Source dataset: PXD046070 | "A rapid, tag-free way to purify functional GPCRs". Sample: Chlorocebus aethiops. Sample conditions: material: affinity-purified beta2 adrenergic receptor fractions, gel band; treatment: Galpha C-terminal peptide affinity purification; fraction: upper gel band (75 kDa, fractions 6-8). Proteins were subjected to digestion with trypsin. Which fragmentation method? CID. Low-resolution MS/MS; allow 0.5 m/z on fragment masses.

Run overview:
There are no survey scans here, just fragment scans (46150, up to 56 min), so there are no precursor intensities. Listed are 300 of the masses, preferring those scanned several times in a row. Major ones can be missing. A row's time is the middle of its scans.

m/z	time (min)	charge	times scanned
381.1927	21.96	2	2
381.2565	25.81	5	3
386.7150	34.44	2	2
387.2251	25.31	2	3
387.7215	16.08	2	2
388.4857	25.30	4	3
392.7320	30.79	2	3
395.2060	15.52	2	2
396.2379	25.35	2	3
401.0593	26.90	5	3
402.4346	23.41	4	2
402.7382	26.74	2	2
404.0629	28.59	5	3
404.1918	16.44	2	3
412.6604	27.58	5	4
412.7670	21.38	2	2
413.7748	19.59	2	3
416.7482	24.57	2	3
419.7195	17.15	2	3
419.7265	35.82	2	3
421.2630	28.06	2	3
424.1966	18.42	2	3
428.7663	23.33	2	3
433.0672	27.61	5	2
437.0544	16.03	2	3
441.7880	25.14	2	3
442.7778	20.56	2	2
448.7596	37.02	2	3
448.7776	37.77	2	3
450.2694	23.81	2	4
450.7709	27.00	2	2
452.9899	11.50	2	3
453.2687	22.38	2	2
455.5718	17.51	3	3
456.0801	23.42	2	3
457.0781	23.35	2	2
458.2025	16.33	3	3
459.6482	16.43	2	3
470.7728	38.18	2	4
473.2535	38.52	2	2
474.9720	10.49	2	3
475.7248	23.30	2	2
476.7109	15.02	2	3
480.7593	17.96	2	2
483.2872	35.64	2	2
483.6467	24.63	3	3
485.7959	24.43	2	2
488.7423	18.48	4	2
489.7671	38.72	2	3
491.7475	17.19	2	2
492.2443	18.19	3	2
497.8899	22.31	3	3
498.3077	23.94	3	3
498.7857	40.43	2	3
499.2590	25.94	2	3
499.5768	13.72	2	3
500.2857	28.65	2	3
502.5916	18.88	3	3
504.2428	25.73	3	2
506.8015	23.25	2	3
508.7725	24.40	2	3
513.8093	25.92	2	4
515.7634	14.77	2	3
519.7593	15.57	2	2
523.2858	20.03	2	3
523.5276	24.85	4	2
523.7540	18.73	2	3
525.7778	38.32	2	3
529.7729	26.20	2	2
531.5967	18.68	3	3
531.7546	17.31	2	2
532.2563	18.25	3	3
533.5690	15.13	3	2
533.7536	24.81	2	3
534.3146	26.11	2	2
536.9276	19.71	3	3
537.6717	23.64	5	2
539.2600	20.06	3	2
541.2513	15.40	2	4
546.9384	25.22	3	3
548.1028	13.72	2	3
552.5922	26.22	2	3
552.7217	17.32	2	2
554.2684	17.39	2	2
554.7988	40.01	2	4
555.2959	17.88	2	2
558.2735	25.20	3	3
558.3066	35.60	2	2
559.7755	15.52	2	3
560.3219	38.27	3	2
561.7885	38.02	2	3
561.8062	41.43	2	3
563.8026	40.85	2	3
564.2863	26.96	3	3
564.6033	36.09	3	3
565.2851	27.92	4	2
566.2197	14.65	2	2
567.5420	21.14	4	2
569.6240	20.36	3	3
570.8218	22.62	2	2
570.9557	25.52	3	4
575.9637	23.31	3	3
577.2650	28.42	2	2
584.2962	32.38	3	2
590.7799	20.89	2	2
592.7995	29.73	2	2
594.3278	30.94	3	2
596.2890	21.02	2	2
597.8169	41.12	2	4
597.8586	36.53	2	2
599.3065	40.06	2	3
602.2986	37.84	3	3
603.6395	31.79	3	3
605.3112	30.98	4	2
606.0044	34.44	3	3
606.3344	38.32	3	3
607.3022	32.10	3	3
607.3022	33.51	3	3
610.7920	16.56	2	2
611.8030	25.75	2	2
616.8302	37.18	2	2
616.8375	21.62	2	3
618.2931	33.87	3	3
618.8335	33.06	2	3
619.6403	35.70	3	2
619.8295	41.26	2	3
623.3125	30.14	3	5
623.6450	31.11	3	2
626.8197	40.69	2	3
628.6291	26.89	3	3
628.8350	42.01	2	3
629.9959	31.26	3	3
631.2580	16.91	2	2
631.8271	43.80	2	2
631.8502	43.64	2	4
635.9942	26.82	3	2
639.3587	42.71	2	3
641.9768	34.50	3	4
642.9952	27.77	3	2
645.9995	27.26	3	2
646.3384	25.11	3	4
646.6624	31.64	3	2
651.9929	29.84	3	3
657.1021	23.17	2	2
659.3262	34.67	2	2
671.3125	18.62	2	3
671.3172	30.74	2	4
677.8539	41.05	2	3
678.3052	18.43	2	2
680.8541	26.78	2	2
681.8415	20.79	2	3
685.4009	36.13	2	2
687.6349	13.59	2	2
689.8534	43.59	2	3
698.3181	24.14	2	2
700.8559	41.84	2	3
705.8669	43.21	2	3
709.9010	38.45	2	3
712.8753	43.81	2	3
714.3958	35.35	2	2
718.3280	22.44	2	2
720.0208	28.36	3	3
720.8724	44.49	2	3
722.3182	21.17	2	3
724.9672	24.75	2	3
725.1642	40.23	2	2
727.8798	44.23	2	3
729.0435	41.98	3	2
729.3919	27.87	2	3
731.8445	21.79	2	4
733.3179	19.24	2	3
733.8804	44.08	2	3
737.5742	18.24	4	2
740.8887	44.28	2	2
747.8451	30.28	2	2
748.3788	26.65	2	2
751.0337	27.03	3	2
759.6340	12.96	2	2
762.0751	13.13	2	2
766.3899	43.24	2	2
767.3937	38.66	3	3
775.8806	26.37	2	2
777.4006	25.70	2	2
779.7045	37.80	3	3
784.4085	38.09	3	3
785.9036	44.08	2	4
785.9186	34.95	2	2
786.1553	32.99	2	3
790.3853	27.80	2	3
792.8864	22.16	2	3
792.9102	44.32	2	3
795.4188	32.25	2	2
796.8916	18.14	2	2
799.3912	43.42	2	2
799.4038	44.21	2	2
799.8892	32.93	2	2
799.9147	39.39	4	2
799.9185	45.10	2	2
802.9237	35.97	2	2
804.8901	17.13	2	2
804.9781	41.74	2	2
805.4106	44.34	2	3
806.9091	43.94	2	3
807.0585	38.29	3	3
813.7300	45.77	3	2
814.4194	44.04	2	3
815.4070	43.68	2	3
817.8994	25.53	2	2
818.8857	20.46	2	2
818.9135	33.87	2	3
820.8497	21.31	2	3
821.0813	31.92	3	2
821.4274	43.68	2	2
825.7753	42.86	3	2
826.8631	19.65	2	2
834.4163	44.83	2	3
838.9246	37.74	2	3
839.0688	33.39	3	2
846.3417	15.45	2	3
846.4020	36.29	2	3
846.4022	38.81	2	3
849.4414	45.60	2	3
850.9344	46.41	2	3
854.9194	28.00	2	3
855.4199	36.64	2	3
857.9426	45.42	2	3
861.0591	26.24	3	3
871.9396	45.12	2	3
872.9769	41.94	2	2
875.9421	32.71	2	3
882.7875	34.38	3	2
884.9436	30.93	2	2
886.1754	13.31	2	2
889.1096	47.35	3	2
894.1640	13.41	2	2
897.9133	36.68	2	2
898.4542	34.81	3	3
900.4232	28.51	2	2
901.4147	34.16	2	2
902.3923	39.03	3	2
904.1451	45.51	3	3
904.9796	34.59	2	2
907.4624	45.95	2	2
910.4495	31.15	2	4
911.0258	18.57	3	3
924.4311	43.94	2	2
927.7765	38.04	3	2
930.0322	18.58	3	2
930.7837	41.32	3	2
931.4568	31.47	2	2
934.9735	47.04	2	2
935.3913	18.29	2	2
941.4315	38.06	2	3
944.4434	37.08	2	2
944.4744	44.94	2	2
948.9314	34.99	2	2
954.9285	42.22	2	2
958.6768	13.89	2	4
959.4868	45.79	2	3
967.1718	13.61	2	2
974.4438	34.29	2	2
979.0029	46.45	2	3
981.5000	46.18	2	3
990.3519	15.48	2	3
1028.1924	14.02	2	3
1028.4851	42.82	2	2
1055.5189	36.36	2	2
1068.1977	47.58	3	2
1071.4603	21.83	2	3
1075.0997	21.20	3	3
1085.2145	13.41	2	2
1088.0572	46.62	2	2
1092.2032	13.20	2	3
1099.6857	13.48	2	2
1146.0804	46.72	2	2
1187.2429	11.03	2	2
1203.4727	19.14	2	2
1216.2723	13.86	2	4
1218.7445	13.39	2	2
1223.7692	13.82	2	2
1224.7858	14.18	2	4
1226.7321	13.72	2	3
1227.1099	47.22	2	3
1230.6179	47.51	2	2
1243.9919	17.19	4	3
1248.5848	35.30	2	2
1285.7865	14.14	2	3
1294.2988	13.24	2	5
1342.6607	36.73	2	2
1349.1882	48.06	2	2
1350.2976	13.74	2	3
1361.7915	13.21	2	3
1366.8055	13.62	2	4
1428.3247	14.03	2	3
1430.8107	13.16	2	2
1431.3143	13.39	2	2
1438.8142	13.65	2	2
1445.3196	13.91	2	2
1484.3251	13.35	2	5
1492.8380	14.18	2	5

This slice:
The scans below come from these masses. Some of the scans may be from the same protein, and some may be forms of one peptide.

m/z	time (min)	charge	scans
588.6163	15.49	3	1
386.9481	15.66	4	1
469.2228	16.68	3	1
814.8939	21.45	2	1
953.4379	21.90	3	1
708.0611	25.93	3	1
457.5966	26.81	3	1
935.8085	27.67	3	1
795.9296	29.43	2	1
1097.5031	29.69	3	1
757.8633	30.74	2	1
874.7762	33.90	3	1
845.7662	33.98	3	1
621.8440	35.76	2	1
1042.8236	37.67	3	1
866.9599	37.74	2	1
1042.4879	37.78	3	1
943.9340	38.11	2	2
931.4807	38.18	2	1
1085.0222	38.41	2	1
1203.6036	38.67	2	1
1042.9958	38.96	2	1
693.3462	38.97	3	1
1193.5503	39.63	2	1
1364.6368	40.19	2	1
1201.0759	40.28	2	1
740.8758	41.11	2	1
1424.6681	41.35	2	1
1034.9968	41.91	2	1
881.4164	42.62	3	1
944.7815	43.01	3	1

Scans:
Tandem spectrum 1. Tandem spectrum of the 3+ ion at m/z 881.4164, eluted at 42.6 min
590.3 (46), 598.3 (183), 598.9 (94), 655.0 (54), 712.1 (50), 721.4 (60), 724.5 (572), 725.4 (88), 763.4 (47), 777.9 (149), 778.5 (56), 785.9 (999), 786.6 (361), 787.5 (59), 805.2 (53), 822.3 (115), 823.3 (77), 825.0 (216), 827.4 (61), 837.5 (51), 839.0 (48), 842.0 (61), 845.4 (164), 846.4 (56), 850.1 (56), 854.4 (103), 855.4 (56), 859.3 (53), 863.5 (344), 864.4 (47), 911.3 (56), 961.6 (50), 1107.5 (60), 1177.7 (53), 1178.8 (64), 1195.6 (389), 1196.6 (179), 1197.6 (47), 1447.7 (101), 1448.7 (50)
Best candidate: C(+57.02)ELSSSVQTDINLPYLTMDSSGPK
Probability: 90%
Interpreted peaks: y6 = 590.3 | y11^2 = 598.3 | y12^2 = 655.0 | y13^2 = 712.1 | y7 = 721.4 | b13^2 = 724.5 | b7 = 763.4 | y8 = 822.3 | y8+i = 823.3 | b15-18^2 = 845.4 | b15^2 = 854.4 | b17^2 = 961.6 | b10 = 1107.5 | y11 = 1195.6 | y11+i = 1196.6 | b13 = 1447.7 | b13+i = 1448.7

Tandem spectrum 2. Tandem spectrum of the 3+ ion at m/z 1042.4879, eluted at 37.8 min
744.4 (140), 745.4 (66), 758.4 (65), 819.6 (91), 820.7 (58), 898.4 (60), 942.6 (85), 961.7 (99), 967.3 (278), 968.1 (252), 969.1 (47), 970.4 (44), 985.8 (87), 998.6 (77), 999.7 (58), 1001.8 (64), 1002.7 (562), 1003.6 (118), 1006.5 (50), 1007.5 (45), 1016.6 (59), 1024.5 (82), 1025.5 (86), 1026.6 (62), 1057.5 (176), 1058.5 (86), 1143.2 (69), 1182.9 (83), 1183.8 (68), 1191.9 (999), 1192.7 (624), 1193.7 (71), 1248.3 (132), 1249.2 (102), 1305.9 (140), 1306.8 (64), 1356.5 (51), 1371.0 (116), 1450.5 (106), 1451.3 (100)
Best candidate: LLC(+57.02)EDLPGTEDFVGHQGTVPSDNIDSPGR
Probability: 90%
Interpreted peaks: b6 = 744.4 | b6+i = 745.4 | y7 = 758.4 | b8 = 898.4 | y27^3 = 967.3 | b18^2 = 985.8 | y10 = 1057.5 | y10+i = 1058.5 | y22^2 = 1143.2 | y23^2 = 1191.9 | y24^2 = 1248.3 | y25^2 = 1305.9 | y27^2 = 1450.5

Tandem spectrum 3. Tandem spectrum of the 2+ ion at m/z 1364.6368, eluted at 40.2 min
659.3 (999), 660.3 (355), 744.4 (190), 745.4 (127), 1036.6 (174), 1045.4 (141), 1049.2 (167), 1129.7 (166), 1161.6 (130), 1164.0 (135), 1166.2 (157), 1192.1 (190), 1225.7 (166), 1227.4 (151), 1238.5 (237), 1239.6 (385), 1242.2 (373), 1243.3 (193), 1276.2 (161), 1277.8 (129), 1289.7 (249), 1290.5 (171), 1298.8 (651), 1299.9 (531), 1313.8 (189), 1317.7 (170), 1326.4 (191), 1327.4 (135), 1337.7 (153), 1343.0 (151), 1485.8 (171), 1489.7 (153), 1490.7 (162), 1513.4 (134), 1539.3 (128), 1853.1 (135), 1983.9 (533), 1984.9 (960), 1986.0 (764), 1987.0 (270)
Best candidate: LLC(+57.02)EDLPGTEDFVGHQGTVPSDNID
Probability: 75%
Interpreted peaks: y6 = 660.3 | b6 = 744.4 | y10 = 1045.4 | b11-18 = 1225.7 | y12 = 1239.6 | y14 = 1485.8 | b13 = 1489.7 | b13+i = 1490.7 | y19 = 1984.9 | y19+i = 1986.0

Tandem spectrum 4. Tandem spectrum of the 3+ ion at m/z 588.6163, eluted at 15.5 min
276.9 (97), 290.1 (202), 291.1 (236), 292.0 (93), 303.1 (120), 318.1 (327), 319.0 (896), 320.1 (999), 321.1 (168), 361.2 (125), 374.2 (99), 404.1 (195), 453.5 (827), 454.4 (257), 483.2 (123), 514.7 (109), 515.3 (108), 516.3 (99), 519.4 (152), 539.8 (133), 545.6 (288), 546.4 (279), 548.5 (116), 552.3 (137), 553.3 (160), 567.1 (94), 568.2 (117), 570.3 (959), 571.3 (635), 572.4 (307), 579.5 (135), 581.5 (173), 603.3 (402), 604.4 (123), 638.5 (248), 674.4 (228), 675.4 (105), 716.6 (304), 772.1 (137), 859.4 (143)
Best candidate: FGQGAHHAVGQAGNEAGR
Probability: 90%
Interpreted peaks: y3 = 303.1 | b9^2 = 453.5 | y11^2 = 515.3 | y17^3 = 539.8 | y5 = 546.4 | b12^2 = 581.5 | y6 = 603.3 | y6+i = 604.4 | y7 = 674.4 | y7+i = 675.4 | y15^2 = 716.6 | y9 = 859.4

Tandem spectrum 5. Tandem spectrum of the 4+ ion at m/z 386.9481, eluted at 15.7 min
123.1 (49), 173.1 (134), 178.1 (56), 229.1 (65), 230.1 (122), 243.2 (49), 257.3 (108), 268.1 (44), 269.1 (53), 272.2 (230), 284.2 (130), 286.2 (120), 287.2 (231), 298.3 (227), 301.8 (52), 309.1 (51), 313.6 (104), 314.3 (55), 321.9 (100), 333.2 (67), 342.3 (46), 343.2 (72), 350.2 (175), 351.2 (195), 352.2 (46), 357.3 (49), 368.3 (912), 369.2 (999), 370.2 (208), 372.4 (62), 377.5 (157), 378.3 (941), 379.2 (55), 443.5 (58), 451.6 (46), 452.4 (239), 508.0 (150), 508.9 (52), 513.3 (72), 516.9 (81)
Best candidate: QTLDALNYLHDNK
Probability: 90%
Interpreted peaks: b2 = 230.1 | y2-18 = 243.2 | y4^2 = 257.3 | b6^2 = 321.9 | b3 = 343.2 | y7^2 = 452.4 | b9-18^2 = 508.0 | y4 = 513.3 | b9^2 = 516.9

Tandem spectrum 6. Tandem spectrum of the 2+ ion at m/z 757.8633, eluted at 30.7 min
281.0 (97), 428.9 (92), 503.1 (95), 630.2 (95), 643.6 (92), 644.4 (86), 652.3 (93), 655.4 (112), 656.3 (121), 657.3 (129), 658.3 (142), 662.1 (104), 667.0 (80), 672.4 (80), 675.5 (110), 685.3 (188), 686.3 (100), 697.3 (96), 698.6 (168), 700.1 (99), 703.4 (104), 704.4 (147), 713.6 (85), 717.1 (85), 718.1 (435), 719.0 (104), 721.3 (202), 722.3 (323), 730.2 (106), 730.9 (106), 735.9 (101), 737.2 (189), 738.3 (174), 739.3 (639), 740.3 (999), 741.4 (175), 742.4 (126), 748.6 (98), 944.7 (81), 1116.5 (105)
Best candidate: VEAVNM(+15.99)AEGIIHDT
Probability: 50%
Interpreted peaks: y6 = 655.4 | b13^2 = 698.6 | y10 = 1116.5

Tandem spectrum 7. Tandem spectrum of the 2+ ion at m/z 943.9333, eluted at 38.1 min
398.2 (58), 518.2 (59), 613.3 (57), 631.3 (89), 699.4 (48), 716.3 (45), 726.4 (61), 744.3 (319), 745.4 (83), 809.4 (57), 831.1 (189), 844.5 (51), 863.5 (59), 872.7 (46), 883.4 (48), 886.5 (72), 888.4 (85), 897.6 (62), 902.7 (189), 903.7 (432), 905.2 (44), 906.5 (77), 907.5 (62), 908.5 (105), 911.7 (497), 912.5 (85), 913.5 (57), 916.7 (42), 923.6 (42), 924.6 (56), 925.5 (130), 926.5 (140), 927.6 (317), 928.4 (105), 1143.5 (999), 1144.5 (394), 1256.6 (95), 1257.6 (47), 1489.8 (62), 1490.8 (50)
Best candidate: LLC(+57.02)EDLPGTEDFVGHQG
Probability: 90%
Interpreted peaks: y4 = 398.2 | b5-18 = 613.3 | b5 = 631.3 | a6 = 716.3 | b6-18 = 726.4 | b6 = 744.3 | b6+i = 745.4 | y15^2 = 831.1 | y8 = 888.4 | b16^2 = 906.5 | y11 = 1143.5 | y11+i = 1144.5 | y12 = 1256.6 | y12+i = 1257.6 | b13 = 1489.8 | b13+i = 1490.8

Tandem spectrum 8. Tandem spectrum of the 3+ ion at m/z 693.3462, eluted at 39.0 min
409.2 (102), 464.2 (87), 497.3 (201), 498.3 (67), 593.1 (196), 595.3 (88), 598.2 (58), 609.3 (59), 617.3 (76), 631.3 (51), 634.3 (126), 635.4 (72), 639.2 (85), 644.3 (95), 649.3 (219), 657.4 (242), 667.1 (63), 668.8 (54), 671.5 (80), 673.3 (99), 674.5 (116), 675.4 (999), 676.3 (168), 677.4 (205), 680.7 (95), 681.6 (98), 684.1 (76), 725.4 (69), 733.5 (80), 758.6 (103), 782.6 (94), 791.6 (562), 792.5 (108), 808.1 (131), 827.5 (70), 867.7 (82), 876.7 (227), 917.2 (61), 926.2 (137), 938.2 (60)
Best candidate: GAVVGIDLGTTNSC(+57.02)VAVMEGK
Probability: 90%
Interpreted peaks: y4 = 464.2 | b6 = 497.3 | b6+i = 498.3 | y11^2 = 598.2 | y6-17 = 617.3 | y6 = 634.3 | b14^2 = 673.3 | y13^2 = 677.4 | b8 = 725.4 | y7 = 733.5 | b16^2 = 758.6 | b9 or y15-18^2 = 782.6 | y15^2 = 791.6 | b17^2 = 808.1 | y17^2 = 876.7 | y18^2 = 926.2 | b19^2 = 938.2

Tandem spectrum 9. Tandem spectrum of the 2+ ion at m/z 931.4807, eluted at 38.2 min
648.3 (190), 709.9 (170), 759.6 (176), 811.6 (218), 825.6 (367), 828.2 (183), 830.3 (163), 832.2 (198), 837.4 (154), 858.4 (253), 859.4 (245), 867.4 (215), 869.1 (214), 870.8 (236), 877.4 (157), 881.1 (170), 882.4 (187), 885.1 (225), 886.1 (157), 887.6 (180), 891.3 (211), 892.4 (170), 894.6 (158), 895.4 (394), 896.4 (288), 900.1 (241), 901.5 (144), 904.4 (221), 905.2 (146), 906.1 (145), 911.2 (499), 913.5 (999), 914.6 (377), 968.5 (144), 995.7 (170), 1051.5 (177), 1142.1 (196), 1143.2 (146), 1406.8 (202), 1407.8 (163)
Best candidate: VINEPTAAALAYGLDKSE
Probability: 85%
Interpreted peaks: y6 = 648.3 | y16^2 = 825.6 | b9 = 867.4 | y8 = 882.4 | b11 = 1051.5 | y14 = 1406.8 | y14+i = 1407.8

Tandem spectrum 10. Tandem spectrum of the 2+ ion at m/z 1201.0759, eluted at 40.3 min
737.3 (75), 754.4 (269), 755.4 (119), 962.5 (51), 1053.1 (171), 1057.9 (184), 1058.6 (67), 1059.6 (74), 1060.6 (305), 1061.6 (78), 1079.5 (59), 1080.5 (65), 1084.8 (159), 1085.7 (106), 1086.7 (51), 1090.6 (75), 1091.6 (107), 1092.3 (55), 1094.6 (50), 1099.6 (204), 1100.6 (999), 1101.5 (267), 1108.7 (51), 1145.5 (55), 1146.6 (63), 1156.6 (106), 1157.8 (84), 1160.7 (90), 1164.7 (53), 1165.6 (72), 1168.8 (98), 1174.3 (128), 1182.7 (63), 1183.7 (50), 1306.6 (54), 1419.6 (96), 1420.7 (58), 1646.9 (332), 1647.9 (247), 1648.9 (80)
Best candidate: AKC(+57.02)ELSSSVQTDINLPYLTM(+15.99)D
Probability: 75%
Interpreted peaks: y6-18 = 737.3 | b9 = 962.5 | b10 = 1090.6 | y20-18^2 = 1156.6 | y20^2 = 1165.6 | b12 = 1306.6 | b13 = 1419.6 | b13+i = 1420.7 | b15 = 1646.9 | b15+i = 1647.9

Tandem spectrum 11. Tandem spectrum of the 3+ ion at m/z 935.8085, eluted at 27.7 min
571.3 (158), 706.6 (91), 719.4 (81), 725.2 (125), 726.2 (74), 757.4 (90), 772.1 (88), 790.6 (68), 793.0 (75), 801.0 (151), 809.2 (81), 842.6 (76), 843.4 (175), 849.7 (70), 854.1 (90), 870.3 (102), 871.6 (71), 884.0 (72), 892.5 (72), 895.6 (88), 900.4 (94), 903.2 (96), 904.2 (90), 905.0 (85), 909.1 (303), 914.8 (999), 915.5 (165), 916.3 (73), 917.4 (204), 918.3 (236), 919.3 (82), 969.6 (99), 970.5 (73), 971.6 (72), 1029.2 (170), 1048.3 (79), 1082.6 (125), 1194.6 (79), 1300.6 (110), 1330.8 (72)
Best candidate: GTGREQQIVIQSSGGLSKDDIENM(+15.99)VK
Probability: 90%
Interpreted peaks: b7 = 757.4 | b8 = 870.3 | b9 = 969.6 | b9+i = 970.5 | b20^2 = 1029.2 | b10 = 1082.6 | y10 = 1194.6

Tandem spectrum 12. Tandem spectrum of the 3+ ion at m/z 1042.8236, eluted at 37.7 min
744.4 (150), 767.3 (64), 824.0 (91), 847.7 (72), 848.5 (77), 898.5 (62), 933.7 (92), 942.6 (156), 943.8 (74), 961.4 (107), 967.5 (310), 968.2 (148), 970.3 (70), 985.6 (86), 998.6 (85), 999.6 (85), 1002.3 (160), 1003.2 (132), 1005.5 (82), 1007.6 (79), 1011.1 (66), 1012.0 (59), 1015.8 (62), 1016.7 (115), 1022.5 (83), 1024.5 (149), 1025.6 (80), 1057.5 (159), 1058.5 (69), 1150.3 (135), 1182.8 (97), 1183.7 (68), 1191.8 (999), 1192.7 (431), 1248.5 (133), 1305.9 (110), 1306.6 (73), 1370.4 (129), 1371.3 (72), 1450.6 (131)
Best candidate: LLC(+57.02)EDLPGTEDFVGHQGTVPSDNIDSPGR picked at isotope +1
Probability: 70%
Not ruled out: LLC(+57.02)EDLPGTEDFVGHQGTVPSDN(+0.98)IDSPGR 15%
The extra dalton could be deamidation or an isotope peak.
Interpreted peaks (best match): b6 = 744.4 | b8 = 898.5 | y27^3 = 967.5 | b18^2 = 985.6 | y10 = 1057.5 | y10+i = 1058.5 | y23-18^2 = 1182.8 | y23^2 = 1191.8 | y24^2 = 1248.5 | y25^2 = 1305.9 | y26^2 = 1370.4

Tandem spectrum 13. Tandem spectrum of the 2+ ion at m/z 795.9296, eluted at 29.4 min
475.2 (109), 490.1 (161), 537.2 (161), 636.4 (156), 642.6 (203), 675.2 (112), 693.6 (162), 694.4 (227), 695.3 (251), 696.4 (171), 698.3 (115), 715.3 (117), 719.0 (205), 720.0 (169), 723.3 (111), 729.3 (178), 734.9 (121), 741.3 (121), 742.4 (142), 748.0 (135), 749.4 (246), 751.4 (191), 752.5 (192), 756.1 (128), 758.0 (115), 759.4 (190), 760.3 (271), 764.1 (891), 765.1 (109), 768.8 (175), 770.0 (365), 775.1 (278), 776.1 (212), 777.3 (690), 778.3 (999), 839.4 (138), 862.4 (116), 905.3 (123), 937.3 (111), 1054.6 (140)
Best candidate: unidentified

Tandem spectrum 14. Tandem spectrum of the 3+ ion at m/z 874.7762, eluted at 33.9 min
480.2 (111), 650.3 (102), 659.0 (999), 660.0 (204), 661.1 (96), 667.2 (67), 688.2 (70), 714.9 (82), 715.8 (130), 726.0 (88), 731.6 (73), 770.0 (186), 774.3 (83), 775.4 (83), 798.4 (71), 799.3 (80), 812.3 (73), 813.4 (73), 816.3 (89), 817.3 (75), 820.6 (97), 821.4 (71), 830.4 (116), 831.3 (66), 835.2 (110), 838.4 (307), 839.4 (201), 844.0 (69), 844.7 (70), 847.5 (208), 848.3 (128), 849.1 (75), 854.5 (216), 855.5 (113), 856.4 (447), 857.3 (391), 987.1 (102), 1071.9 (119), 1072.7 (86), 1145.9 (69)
Best candidate: SEAIKGAVVGIDLGTTNSC(+57.02)VAVM(+15.99)EGK
Probability: 65%
Interpreted peaks: y4 = 480.2 | y6 = 650.3 | y15^2 = 799.3 | b9-17 = 838.4 | b9-17+i = 839.4 | y16^2 = 856.4 | b20^2 = 987.1 | b22^2 = 1071.9 | b23^2 = 1145.9

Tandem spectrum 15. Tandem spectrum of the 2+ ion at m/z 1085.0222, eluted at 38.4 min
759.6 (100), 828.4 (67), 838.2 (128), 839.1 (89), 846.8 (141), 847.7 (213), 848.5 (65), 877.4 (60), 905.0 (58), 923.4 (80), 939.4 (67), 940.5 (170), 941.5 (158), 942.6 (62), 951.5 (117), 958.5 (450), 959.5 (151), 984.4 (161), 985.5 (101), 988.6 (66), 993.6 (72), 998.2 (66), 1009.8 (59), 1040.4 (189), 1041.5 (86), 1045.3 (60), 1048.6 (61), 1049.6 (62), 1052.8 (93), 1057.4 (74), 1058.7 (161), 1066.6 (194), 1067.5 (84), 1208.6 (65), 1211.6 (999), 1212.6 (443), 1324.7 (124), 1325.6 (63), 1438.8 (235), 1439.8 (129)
Best candidate: SSVQTDINLPYLTM(+15.99)DSSGPK
Probability: 90%
Interpreted peaks: b8-17 = 828.4 | y8 = 838.2 | y8+i = 839.1 | b9-18 = 940.5 | y9 = 951.5 | b9 = 958.5 | b9+i = 959.5 | y18^2 = 998.2 | y11 = 1211.6 | y11+i = 1212.6 | y12 = 1324.7 | y12+i = 1325.6 | y13 = 1438.8 | y13+i = 1439.8

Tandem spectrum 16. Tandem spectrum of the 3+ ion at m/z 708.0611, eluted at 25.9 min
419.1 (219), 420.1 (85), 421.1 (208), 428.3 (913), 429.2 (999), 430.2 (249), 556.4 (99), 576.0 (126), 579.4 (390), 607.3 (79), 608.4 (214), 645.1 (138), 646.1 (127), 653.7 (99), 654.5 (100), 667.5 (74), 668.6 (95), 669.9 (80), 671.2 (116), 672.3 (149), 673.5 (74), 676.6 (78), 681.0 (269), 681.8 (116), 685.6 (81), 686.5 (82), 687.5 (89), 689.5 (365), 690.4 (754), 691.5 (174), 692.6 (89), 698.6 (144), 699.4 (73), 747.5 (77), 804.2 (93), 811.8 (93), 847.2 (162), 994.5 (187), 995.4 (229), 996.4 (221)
Best candidate: no reliable match

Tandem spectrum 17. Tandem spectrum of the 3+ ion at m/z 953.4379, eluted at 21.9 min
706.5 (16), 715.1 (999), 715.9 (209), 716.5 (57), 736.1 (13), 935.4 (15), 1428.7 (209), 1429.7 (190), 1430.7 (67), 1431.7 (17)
Best candidate: TQDEVAVAPADHHGPSDEEQGSLPEDK
Probability: 30%
Interpreted peaks: b14^2 = 715.1 | b14 = 1428.7 | b14+i = 1429.7

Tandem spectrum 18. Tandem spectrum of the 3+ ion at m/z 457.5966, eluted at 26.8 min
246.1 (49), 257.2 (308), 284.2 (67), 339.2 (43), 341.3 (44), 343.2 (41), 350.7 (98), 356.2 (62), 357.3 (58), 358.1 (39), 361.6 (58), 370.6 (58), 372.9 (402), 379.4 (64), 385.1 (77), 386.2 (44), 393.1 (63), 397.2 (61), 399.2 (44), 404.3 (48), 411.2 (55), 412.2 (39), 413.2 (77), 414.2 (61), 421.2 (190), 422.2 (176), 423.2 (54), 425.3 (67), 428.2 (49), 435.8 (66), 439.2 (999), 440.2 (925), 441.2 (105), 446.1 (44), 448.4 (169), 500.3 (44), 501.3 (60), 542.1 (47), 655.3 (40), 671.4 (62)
Best candidate: no reliable match

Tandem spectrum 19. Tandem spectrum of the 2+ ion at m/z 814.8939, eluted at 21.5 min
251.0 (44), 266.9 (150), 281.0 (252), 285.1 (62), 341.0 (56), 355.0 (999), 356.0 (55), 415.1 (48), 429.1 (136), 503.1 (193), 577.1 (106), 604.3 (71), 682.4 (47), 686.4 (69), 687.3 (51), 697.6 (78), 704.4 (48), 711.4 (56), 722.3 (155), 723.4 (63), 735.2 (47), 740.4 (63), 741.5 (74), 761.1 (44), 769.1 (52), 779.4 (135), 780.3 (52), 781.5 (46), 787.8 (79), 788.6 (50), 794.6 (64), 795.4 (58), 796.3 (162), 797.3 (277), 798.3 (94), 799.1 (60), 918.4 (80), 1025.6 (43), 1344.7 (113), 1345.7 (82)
Best candidate: FHAQNLSQVEQDGR
Probability: 90%
Interpreted peaks: b2 = 285.1 | y5 = 604.3 | y6-17 = 686.4 | b6 = 711.4 | y13^2 = 741.5 | y8 = 918.4 | b9 = 1025.6 | y12 = 1344.7 | y12+i = 1345.7

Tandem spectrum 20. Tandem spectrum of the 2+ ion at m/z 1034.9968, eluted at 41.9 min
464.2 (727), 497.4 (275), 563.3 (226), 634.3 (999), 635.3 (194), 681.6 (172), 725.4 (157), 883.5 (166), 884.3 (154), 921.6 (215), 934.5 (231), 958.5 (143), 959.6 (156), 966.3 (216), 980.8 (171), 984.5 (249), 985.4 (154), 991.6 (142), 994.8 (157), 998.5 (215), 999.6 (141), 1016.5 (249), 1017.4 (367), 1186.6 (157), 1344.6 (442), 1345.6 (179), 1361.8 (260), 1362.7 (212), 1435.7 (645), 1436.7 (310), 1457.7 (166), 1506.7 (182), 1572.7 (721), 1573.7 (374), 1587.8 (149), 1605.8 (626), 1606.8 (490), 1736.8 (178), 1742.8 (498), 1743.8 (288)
Compared with scan 8, the neutral mass is about 9.04 Da lighter. The peaks in common include that scan's b6, b8, y4 and y6. Shifted by that mass, divided by the ion's charge: that scan's y18^2 to 921.6.
Best candidate: GAVVGIDLGTTNSC(+47.98)VAVMEGK
Probability: 85%
Interpreted peaks: y4 = 464.2 | b6 = 497.4 | y5 = 563.3 | y6 = 634.3 | y6+i = 635.3 | b8 = 725.4 | b10 = 883.5 | y18^2 = 921.6 | b11 = 984.5 | b11+i = 985.4 | y11 = 1186.6 | y13 = 1344.6 | y13+i = 1345.6 | b15 = 1435.7 | b15+i = 1436.7 | y14 = 1457.7 | b16 = 1506.7 | y15 = 1572.7 | y15+i = 1573.7 | b17-18 = 1587.8 | b17 = 1605.8 | b17+i = 1606.8 | b18 = 1736.8 | y17 = 1742.8 | y17+i = 1743.8

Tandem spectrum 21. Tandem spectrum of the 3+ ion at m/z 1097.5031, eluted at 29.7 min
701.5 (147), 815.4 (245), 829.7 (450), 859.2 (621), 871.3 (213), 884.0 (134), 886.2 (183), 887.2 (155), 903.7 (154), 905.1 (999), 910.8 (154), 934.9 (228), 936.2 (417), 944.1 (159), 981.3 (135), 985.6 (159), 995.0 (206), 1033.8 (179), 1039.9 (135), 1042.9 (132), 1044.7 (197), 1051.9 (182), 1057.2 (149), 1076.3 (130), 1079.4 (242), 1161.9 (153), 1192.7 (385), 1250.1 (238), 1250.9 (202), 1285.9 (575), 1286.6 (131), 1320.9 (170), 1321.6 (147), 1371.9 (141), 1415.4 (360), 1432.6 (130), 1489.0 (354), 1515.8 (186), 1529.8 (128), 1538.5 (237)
Best candidate: SQVFSTAADGQTQVEIKVC(+47.98)QGEREM(+15.99)AGDNK
Probability: 30%
Interpreted peaks: y15^2 = 871.3 | y8 = 936.2 | y17^2 = 985.6 | y21^2 = 1192.7 | y22^2 = 1250.1 | y23^2 = 1285.9 | y24^2 or b24^2 = 1320.9 | b13 = 1321.6 | y25^2 = 1371.9 | y26^2 = 1415.4 | y27^2 = 1489.0 | b28^2 = 1515.8 | y28^2 = 1538.5

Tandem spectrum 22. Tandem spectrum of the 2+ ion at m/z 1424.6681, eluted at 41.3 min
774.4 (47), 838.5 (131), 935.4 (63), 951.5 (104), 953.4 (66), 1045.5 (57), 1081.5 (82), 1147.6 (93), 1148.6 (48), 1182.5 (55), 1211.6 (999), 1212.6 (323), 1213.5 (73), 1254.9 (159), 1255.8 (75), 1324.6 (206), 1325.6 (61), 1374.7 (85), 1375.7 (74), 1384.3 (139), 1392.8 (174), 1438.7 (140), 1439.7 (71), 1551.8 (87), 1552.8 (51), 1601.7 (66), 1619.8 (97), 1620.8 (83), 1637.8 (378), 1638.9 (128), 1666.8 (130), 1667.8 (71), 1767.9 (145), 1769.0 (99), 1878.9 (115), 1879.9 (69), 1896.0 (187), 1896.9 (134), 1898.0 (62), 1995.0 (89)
Best candidate: AKC(+47.98)ELSSSVQTDINLPYLTM(+15.99)DSSGPK
Probability: 35%
Interpreted peaks: y8 = 838.5 | b9-18 = 935.4 | y9 = 951.5 | b9 = 953.4 | b10 = 1081.5 | b11 = 1182.5 | y11 = 1211.6 | y11+i = 1212.6 | y12 = 1324.6 | y12+i = 1325.6 | b13-18 = 1392.8 | y13 = 1438.7 | y13+i = 1439.7 | y14 = 1551.8 | y14+i = 1552.8 | b15-18 = 1619.8 | b15 = 1637.8 | b15+i = 1638.9 | y15 = 1666.8 | y15+i = 1667.8 | y16 = 1767.9 | y16+i = 1769.0 | y17-17 = 1878.9 | y17 = 1896.0 | y17+i = 1896.9 | b17 = 1898.0 | y18 = 1995.0

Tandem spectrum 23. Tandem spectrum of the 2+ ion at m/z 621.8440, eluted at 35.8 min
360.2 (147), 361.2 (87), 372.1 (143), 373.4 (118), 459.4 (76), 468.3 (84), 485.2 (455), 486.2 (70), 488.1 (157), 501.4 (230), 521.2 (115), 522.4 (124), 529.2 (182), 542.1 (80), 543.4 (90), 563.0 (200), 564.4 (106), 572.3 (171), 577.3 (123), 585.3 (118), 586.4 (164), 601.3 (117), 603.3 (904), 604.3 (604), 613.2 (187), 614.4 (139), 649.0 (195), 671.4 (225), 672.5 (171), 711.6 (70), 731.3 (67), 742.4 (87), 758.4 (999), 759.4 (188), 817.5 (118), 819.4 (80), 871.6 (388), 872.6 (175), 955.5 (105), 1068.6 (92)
Best candidate: DAGQISGLNVLR
Probability: 99%
Interpreted peaks: b4 = 372.1 | b5-17 = 468.3 | b5 = 485.2 | b5+i = 486.2 | y4 = 501.4 | y11^2 = 564.4 | b6 = 572.3 | a7 = 601.3 | y5 = 614.4 | y6 = 671.4 | b8 = 742.4 | y7 = 758.4 | y7+i = 759.4 | y8 = 871.6 | y8+i = 872.6 | b10 = 955.5 | b11 = 1068.6

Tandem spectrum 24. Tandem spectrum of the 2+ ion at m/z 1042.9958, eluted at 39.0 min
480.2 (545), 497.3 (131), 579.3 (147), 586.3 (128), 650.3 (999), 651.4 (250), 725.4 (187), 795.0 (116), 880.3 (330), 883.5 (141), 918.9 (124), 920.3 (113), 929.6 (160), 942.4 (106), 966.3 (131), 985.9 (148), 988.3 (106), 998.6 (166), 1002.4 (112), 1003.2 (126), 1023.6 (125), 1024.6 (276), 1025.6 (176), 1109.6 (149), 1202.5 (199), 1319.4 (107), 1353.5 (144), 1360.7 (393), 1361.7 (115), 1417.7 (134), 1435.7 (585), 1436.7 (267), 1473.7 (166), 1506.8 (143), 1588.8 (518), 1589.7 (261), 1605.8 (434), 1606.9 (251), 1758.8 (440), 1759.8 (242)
Best candidate: GAVVGIDLGTTNSC(+47.98)VAVM(+15.99)EGK
Probability: 35%
Interpreted peaks: y4 = 480.2 | b6 = 497.3 | y5 = 579.3 | y6 = 650.3 | y6+i = 651.4 | b8 = 725.4 | y15^2 = 795.0 | y17^2 = 880.3 | b10 = 883.5 | y18^2 = 929.6 | y11 = 1202.5 | y13 = 1360.7 | y13+i = 1361.7 | b15-18 = 1417.7 | b15 = 1435.7 | b15+i = 1436.7 | y14 = 1473.7 | b16 = 1506.8 | y15 = 1588.8 | y15+i = 1589.7 | b17 = 1605.8 | b17+i = 1606.9 | y17 = 1758.8 | y17+i = 1759.8

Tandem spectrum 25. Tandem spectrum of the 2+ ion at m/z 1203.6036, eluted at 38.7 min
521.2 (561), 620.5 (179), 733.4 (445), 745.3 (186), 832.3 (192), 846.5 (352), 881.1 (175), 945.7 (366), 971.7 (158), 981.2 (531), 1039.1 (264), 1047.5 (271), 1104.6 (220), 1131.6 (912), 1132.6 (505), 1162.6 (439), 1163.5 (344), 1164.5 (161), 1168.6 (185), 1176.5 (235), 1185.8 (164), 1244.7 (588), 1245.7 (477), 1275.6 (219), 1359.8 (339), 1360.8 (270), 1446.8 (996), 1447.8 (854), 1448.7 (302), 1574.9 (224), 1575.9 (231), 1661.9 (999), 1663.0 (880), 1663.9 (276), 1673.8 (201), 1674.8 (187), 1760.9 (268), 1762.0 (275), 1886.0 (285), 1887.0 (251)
Best candidate: AMQDAEVSKSDIGEVILVGGMTR
Probability: 99%
Interpreted peaks: y5 = 521.2 | y6 = 620.5 | y7 = 733.4 | b7 = 745.3 | b8 = 832.3 | y8 = 846.5 | y17^2 = 881.1 | y9 or y18^2 = 945.7 | y19^2 = 981.2 | b10 = 1047.5 | y11 = 1131.6 | y11+i = 1132.6 | b11 = 1162.6 | b11+i = 1163.5 | y12 = 1244.7 | y12+i = 1245.7 | b12 = 1275.6 | y13 = 1359.8 | y13+i = 1360.8 | y14 = 1446.8 | y14+i = 1447.8 | y15 = 1574.9 | y15+i = 1575.9 | y16 = 1661.9 | y16+i = 1663.0 | b16 = 1673.8 | b16+i = 1674.8 | y17 = 1760.9 | y17+i = 1762.0 | b18 = 1886.0 | b18+i = 1887.0

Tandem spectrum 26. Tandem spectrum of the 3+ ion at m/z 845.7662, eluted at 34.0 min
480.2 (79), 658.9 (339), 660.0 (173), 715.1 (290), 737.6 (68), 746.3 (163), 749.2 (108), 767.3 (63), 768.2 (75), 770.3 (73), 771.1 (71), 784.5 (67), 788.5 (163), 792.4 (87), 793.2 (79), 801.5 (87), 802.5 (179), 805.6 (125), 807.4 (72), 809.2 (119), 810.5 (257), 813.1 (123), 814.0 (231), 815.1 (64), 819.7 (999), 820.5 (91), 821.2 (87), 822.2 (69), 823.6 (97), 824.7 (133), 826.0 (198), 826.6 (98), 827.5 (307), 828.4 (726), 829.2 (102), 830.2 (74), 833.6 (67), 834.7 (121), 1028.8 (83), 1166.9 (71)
Best candidate: EAIKGAVVGIDLGTTNSC(+57.02)VAVM(+15.99)EGK
Probability: 65%
Interpreted peaks: y4 = 480.2 | y7 = 749.2 | b16^2 = 770.3 | b9-18 = 807.4 | b17^2 = 814.0 | b21^2 = 1028.8

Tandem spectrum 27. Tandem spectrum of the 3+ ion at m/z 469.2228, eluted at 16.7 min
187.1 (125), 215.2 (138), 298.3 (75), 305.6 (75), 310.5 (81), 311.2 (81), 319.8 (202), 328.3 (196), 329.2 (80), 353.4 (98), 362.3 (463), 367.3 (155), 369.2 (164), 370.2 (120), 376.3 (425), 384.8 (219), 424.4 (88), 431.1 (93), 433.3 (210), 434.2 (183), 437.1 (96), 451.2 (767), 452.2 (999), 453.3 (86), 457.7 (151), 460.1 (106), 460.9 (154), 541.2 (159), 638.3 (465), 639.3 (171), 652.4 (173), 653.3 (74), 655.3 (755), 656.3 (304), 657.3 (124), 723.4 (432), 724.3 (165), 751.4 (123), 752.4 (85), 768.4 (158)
Best candidate: ATHQEAINC(+57.02)YAK
Probability: 90%
Interpreted peaks: b6^2 = 319.8 | y5^2 = 328.3 | b7-18^2 = 367.3 | b7^2 = 376.3 | y6^2 = 384.8 | b8-18^2 = 424.4 | b8^2 = 433.3 | y4 = 541.2 | b6 = 638.3 | b6+i = 639.3 | y5 = 655.3 | y5+i = 656.3 | b7 = 751.4 | y6 = 768.4

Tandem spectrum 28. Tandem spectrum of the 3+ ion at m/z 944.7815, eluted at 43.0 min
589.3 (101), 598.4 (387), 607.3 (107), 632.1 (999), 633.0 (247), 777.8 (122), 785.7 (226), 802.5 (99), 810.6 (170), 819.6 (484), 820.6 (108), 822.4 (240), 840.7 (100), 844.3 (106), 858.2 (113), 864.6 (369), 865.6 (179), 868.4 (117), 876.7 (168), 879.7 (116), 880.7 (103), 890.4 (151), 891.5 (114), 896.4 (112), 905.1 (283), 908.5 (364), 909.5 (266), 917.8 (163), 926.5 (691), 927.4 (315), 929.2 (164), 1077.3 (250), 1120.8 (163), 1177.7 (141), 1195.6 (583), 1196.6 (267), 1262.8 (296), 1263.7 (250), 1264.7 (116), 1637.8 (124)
Best candidate: AKC(+47.98)ELSSSVQTDINLPYLTMDSSGPK
Probability: 35%
Interpreted peaks: y11^2 = 598.4 | b15-18^2 = 810.6 | b15^2 = 819.6 | y8 = 822.4 | y16^2 = 876.7 | y20^2 = 1077.3 | y21^2 = 1120.8 | y11 = 1195.6 | y11+i = 1196.6 | b15 = 1637.8

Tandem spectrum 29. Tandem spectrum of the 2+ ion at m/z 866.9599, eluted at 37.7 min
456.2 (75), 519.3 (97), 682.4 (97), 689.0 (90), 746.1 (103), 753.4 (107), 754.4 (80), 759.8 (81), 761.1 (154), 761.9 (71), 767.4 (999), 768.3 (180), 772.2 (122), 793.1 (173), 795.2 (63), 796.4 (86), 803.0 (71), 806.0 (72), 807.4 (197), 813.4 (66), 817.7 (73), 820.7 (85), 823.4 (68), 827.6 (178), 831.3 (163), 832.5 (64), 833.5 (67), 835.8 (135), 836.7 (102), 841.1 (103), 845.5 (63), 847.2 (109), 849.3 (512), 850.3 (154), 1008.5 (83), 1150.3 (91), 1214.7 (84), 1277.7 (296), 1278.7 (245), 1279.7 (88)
Against scan 9, the neutral mass is about 129.04 Da lighter. Shifted by that mass, divided by the ion's charge: scan 9's y6 to 519.3 (y5 here), y8 to 753.4 (y7 here), y14 to 1277.7 (y13 here), y16^2 to 761.1 (y15^2 here).
Best candidate: VINEPTAAALAYGLDKS
Probability: 99%
Interpreted peaks: b4 = 456.2 | y5 = 519.3 | y6 = 682.4 | y7 = 753.4 | y15^2 = 761.1 | b8 = 796.4 | y16^2 = 817.7 | b9-18 or y8-17 = 849.3 | y10 = 1008.5 | b12 = 1214.7 | y13 = 1277.7 | y13+i = 1278.7

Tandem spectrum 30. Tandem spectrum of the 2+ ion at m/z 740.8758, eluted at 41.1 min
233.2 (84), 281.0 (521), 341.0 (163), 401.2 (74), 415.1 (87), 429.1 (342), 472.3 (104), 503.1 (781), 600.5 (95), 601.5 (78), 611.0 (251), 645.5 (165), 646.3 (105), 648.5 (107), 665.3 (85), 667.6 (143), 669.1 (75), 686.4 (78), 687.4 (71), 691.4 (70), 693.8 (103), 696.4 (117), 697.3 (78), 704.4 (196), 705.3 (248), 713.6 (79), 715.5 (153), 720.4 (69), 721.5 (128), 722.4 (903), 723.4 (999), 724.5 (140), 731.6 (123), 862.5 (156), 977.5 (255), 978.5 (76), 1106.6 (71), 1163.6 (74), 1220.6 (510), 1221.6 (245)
Best candidate: FLGGEDFDQALLR
Probability: 99%
Interpreted peaks: a2 = 233.2 | y3 = 401.2 | y4 = 472.3 | y5 = 600.5 | y11^2 = 611.0 | y12^2 = 667.6 | y6 = 715.5 | y7 = 862.5 | y8 = 977.5 | y8+i = 978.5 | y9 = 1106.6 | y10 = 1163.6 | y11 = 1220.6 | y11+i = 1221.6

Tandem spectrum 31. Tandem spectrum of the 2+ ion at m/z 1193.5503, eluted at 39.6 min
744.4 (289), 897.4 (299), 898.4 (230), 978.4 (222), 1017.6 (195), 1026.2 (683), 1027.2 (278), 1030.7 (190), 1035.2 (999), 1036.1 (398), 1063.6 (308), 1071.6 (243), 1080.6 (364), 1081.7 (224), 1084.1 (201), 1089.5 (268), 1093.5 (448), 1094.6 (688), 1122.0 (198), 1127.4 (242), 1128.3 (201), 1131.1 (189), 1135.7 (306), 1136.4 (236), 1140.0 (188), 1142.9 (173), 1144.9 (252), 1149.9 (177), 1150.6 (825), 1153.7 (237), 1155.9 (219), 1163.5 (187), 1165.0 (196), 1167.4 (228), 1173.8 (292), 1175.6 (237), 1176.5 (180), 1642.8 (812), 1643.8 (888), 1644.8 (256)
Relative to scan 7, this peptide measures about 499.23 Da heavier. Shared peaks include that scan's b6. Moved by the same mass, divided by the ion's charge: scan 7's y4 to 897.4 (y9 here), y11 to 1642.8 (y16 here), y15^2 to 1080.6 (y20^2 here).
Best candidate: LLC(+57.02)EDLPGTEDFVGHQGTVPSD
Probability: 50%
Interpreted peaks: b6 = 744.4 | y9 = 897.4 | b19^2 = 1035.2 | y20^2 = 1080.6 | y16 = 1642.8 | y16+i = 1643.8

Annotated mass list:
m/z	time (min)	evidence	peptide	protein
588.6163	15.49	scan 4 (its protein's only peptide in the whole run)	FGQGAHHAVGQAGNEAGR	SBSN (rests on one peptide)
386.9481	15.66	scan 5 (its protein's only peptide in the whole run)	QTLDALNYLHDNK	SLK (rests on one peptide)
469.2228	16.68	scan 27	ATHQEAINC(+57.02)YAK	ADRB2
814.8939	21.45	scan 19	FHAQNLSQVEQDGR	ADRB2
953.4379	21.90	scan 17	TQDEVAVAPADHHGPSDEEQGSLPEDK (only a guess)	RREB1, if the peptide is right
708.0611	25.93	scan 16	unassigned	-
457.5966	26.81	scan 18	unassigned	-
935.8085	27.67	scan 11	GTGREQQIVIQSSGGLSKDDIENM(+15.99)VK	HSPA9
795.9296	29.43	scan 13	unassigned	-
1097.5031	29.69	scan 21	SQVFSTAADGQTQVEIKVC(+47.98)QGEREM(+15.99)AGDNK (only a guess)	HSPA9, if the peptide is right
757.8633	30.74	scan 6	VEAVNM(+15.99)AEGIIHDT (uncertain)	HSPA9, if the peptide is right
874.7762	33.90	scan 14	SEAIKGAVVGIDLGTTNSC(+57.02)VAVM(+15.99)EGK (uncertain)	HSPA9, if the peptide is right
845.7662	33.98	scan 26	EAIKGAVVGIDLGTTNSC(+57.02)VAVM(+15.99)EGK (uncertain)	HSPA9, if the peptide is right
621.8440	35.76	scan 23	DAGQISGLNVLR	HSPA9
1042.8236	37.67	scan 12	LLC(+57.02)EDLPGTEDFVGHQGTVPSDNIDSPGR picked at isotope +1 (uncertain)	ADRB2
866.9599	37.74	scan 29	VINEPTAAALAYGLDKS	HSPA9
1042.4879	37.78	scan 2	LLC(+57.02)EDLPGTEDFVGHQGTVPSDNIDSPGR	ADRB2
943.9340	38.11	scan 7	LLC(+57.02)EDLPGTEDFVGHQG	ADRB2
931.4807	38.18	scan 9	VINEPTAAALAYGLDKSE	HSPA9
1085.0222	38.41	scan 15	SSVQTDINLPYLTM(+15.99)DSSGPK	HSPA9
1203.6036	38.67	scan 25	AMQDAEVSKSDIGEVILVGGMTR	HSPA9
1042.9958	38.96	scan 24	GAVVGIDLGTTNSC(+47.98)VAVM(+15.99)EGK (only a guess)	HSPA9, if the peptide is right
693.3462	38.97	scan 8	GAVVGIDLGTTNSC(+57.02)VAVMEGK	HSPA9
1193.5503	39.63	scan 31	LLC(+57.02)EDLPGTEDFVGHQGTVPSD (uncertain)	ADRB2, if the peptide is right
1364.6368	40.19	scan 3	LLC(+57.02)EDLPGTEDFVGHQGTVPSDNID (uncertain)	ADRB2, if the peptide is right
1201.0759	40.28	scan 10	AKC(+57.02)ELSSSVQTDINLPYLTM(+15.99)D (uncertain)	HSPA9, if the peptide is right
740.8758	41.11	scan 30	FLGGEDFDQALLR	HSPA9
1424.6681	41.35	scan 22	AKC(+47.98)ELSSSVQTDINLPYLTM(+15.99)DSSGPK (only a guess)	HSPA9, if the peptide is right
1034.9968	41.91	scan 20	GAVVGIDLGTTNSC(+47.98)VAVMEGK	HSPA9
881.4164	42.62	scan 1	C(+57.02)ELSSSVQTDINLPYLTMDSSGPK	HSPA9
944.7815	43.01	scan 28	AKC(+47.98)ELSSSVQTDINLPYLTMDSSGPK (only a guess)	HSPA9, if the peptide is right

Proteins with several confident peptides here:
- Scans 1, 8, 9, 11, 15, 20, 23, 25, 29 and 30: 9 peptides of Stress-70 protein, mitochondrial (HSPA9, A0A0D9RKY9, Chlorocebus sabaeus). These scans cover residues 53-73, 207-236, 272-284, 317-340, 369-391 and 538-563 of its 679 residues. Scans 6, 10, 14, 21, 22, 24, 26 and 28 may belong here too.
- Scans 2, 7, 12, 19 and 27: 4 peptides of Beta-2 adrenergic receptor (ADRB2, A0A0D9SEC3, Chlorocebus sabaeus). These scans cover residues 176-187, 240-253 and 378-406 of its 415 residues. Scans 3 and 31 may belong here too.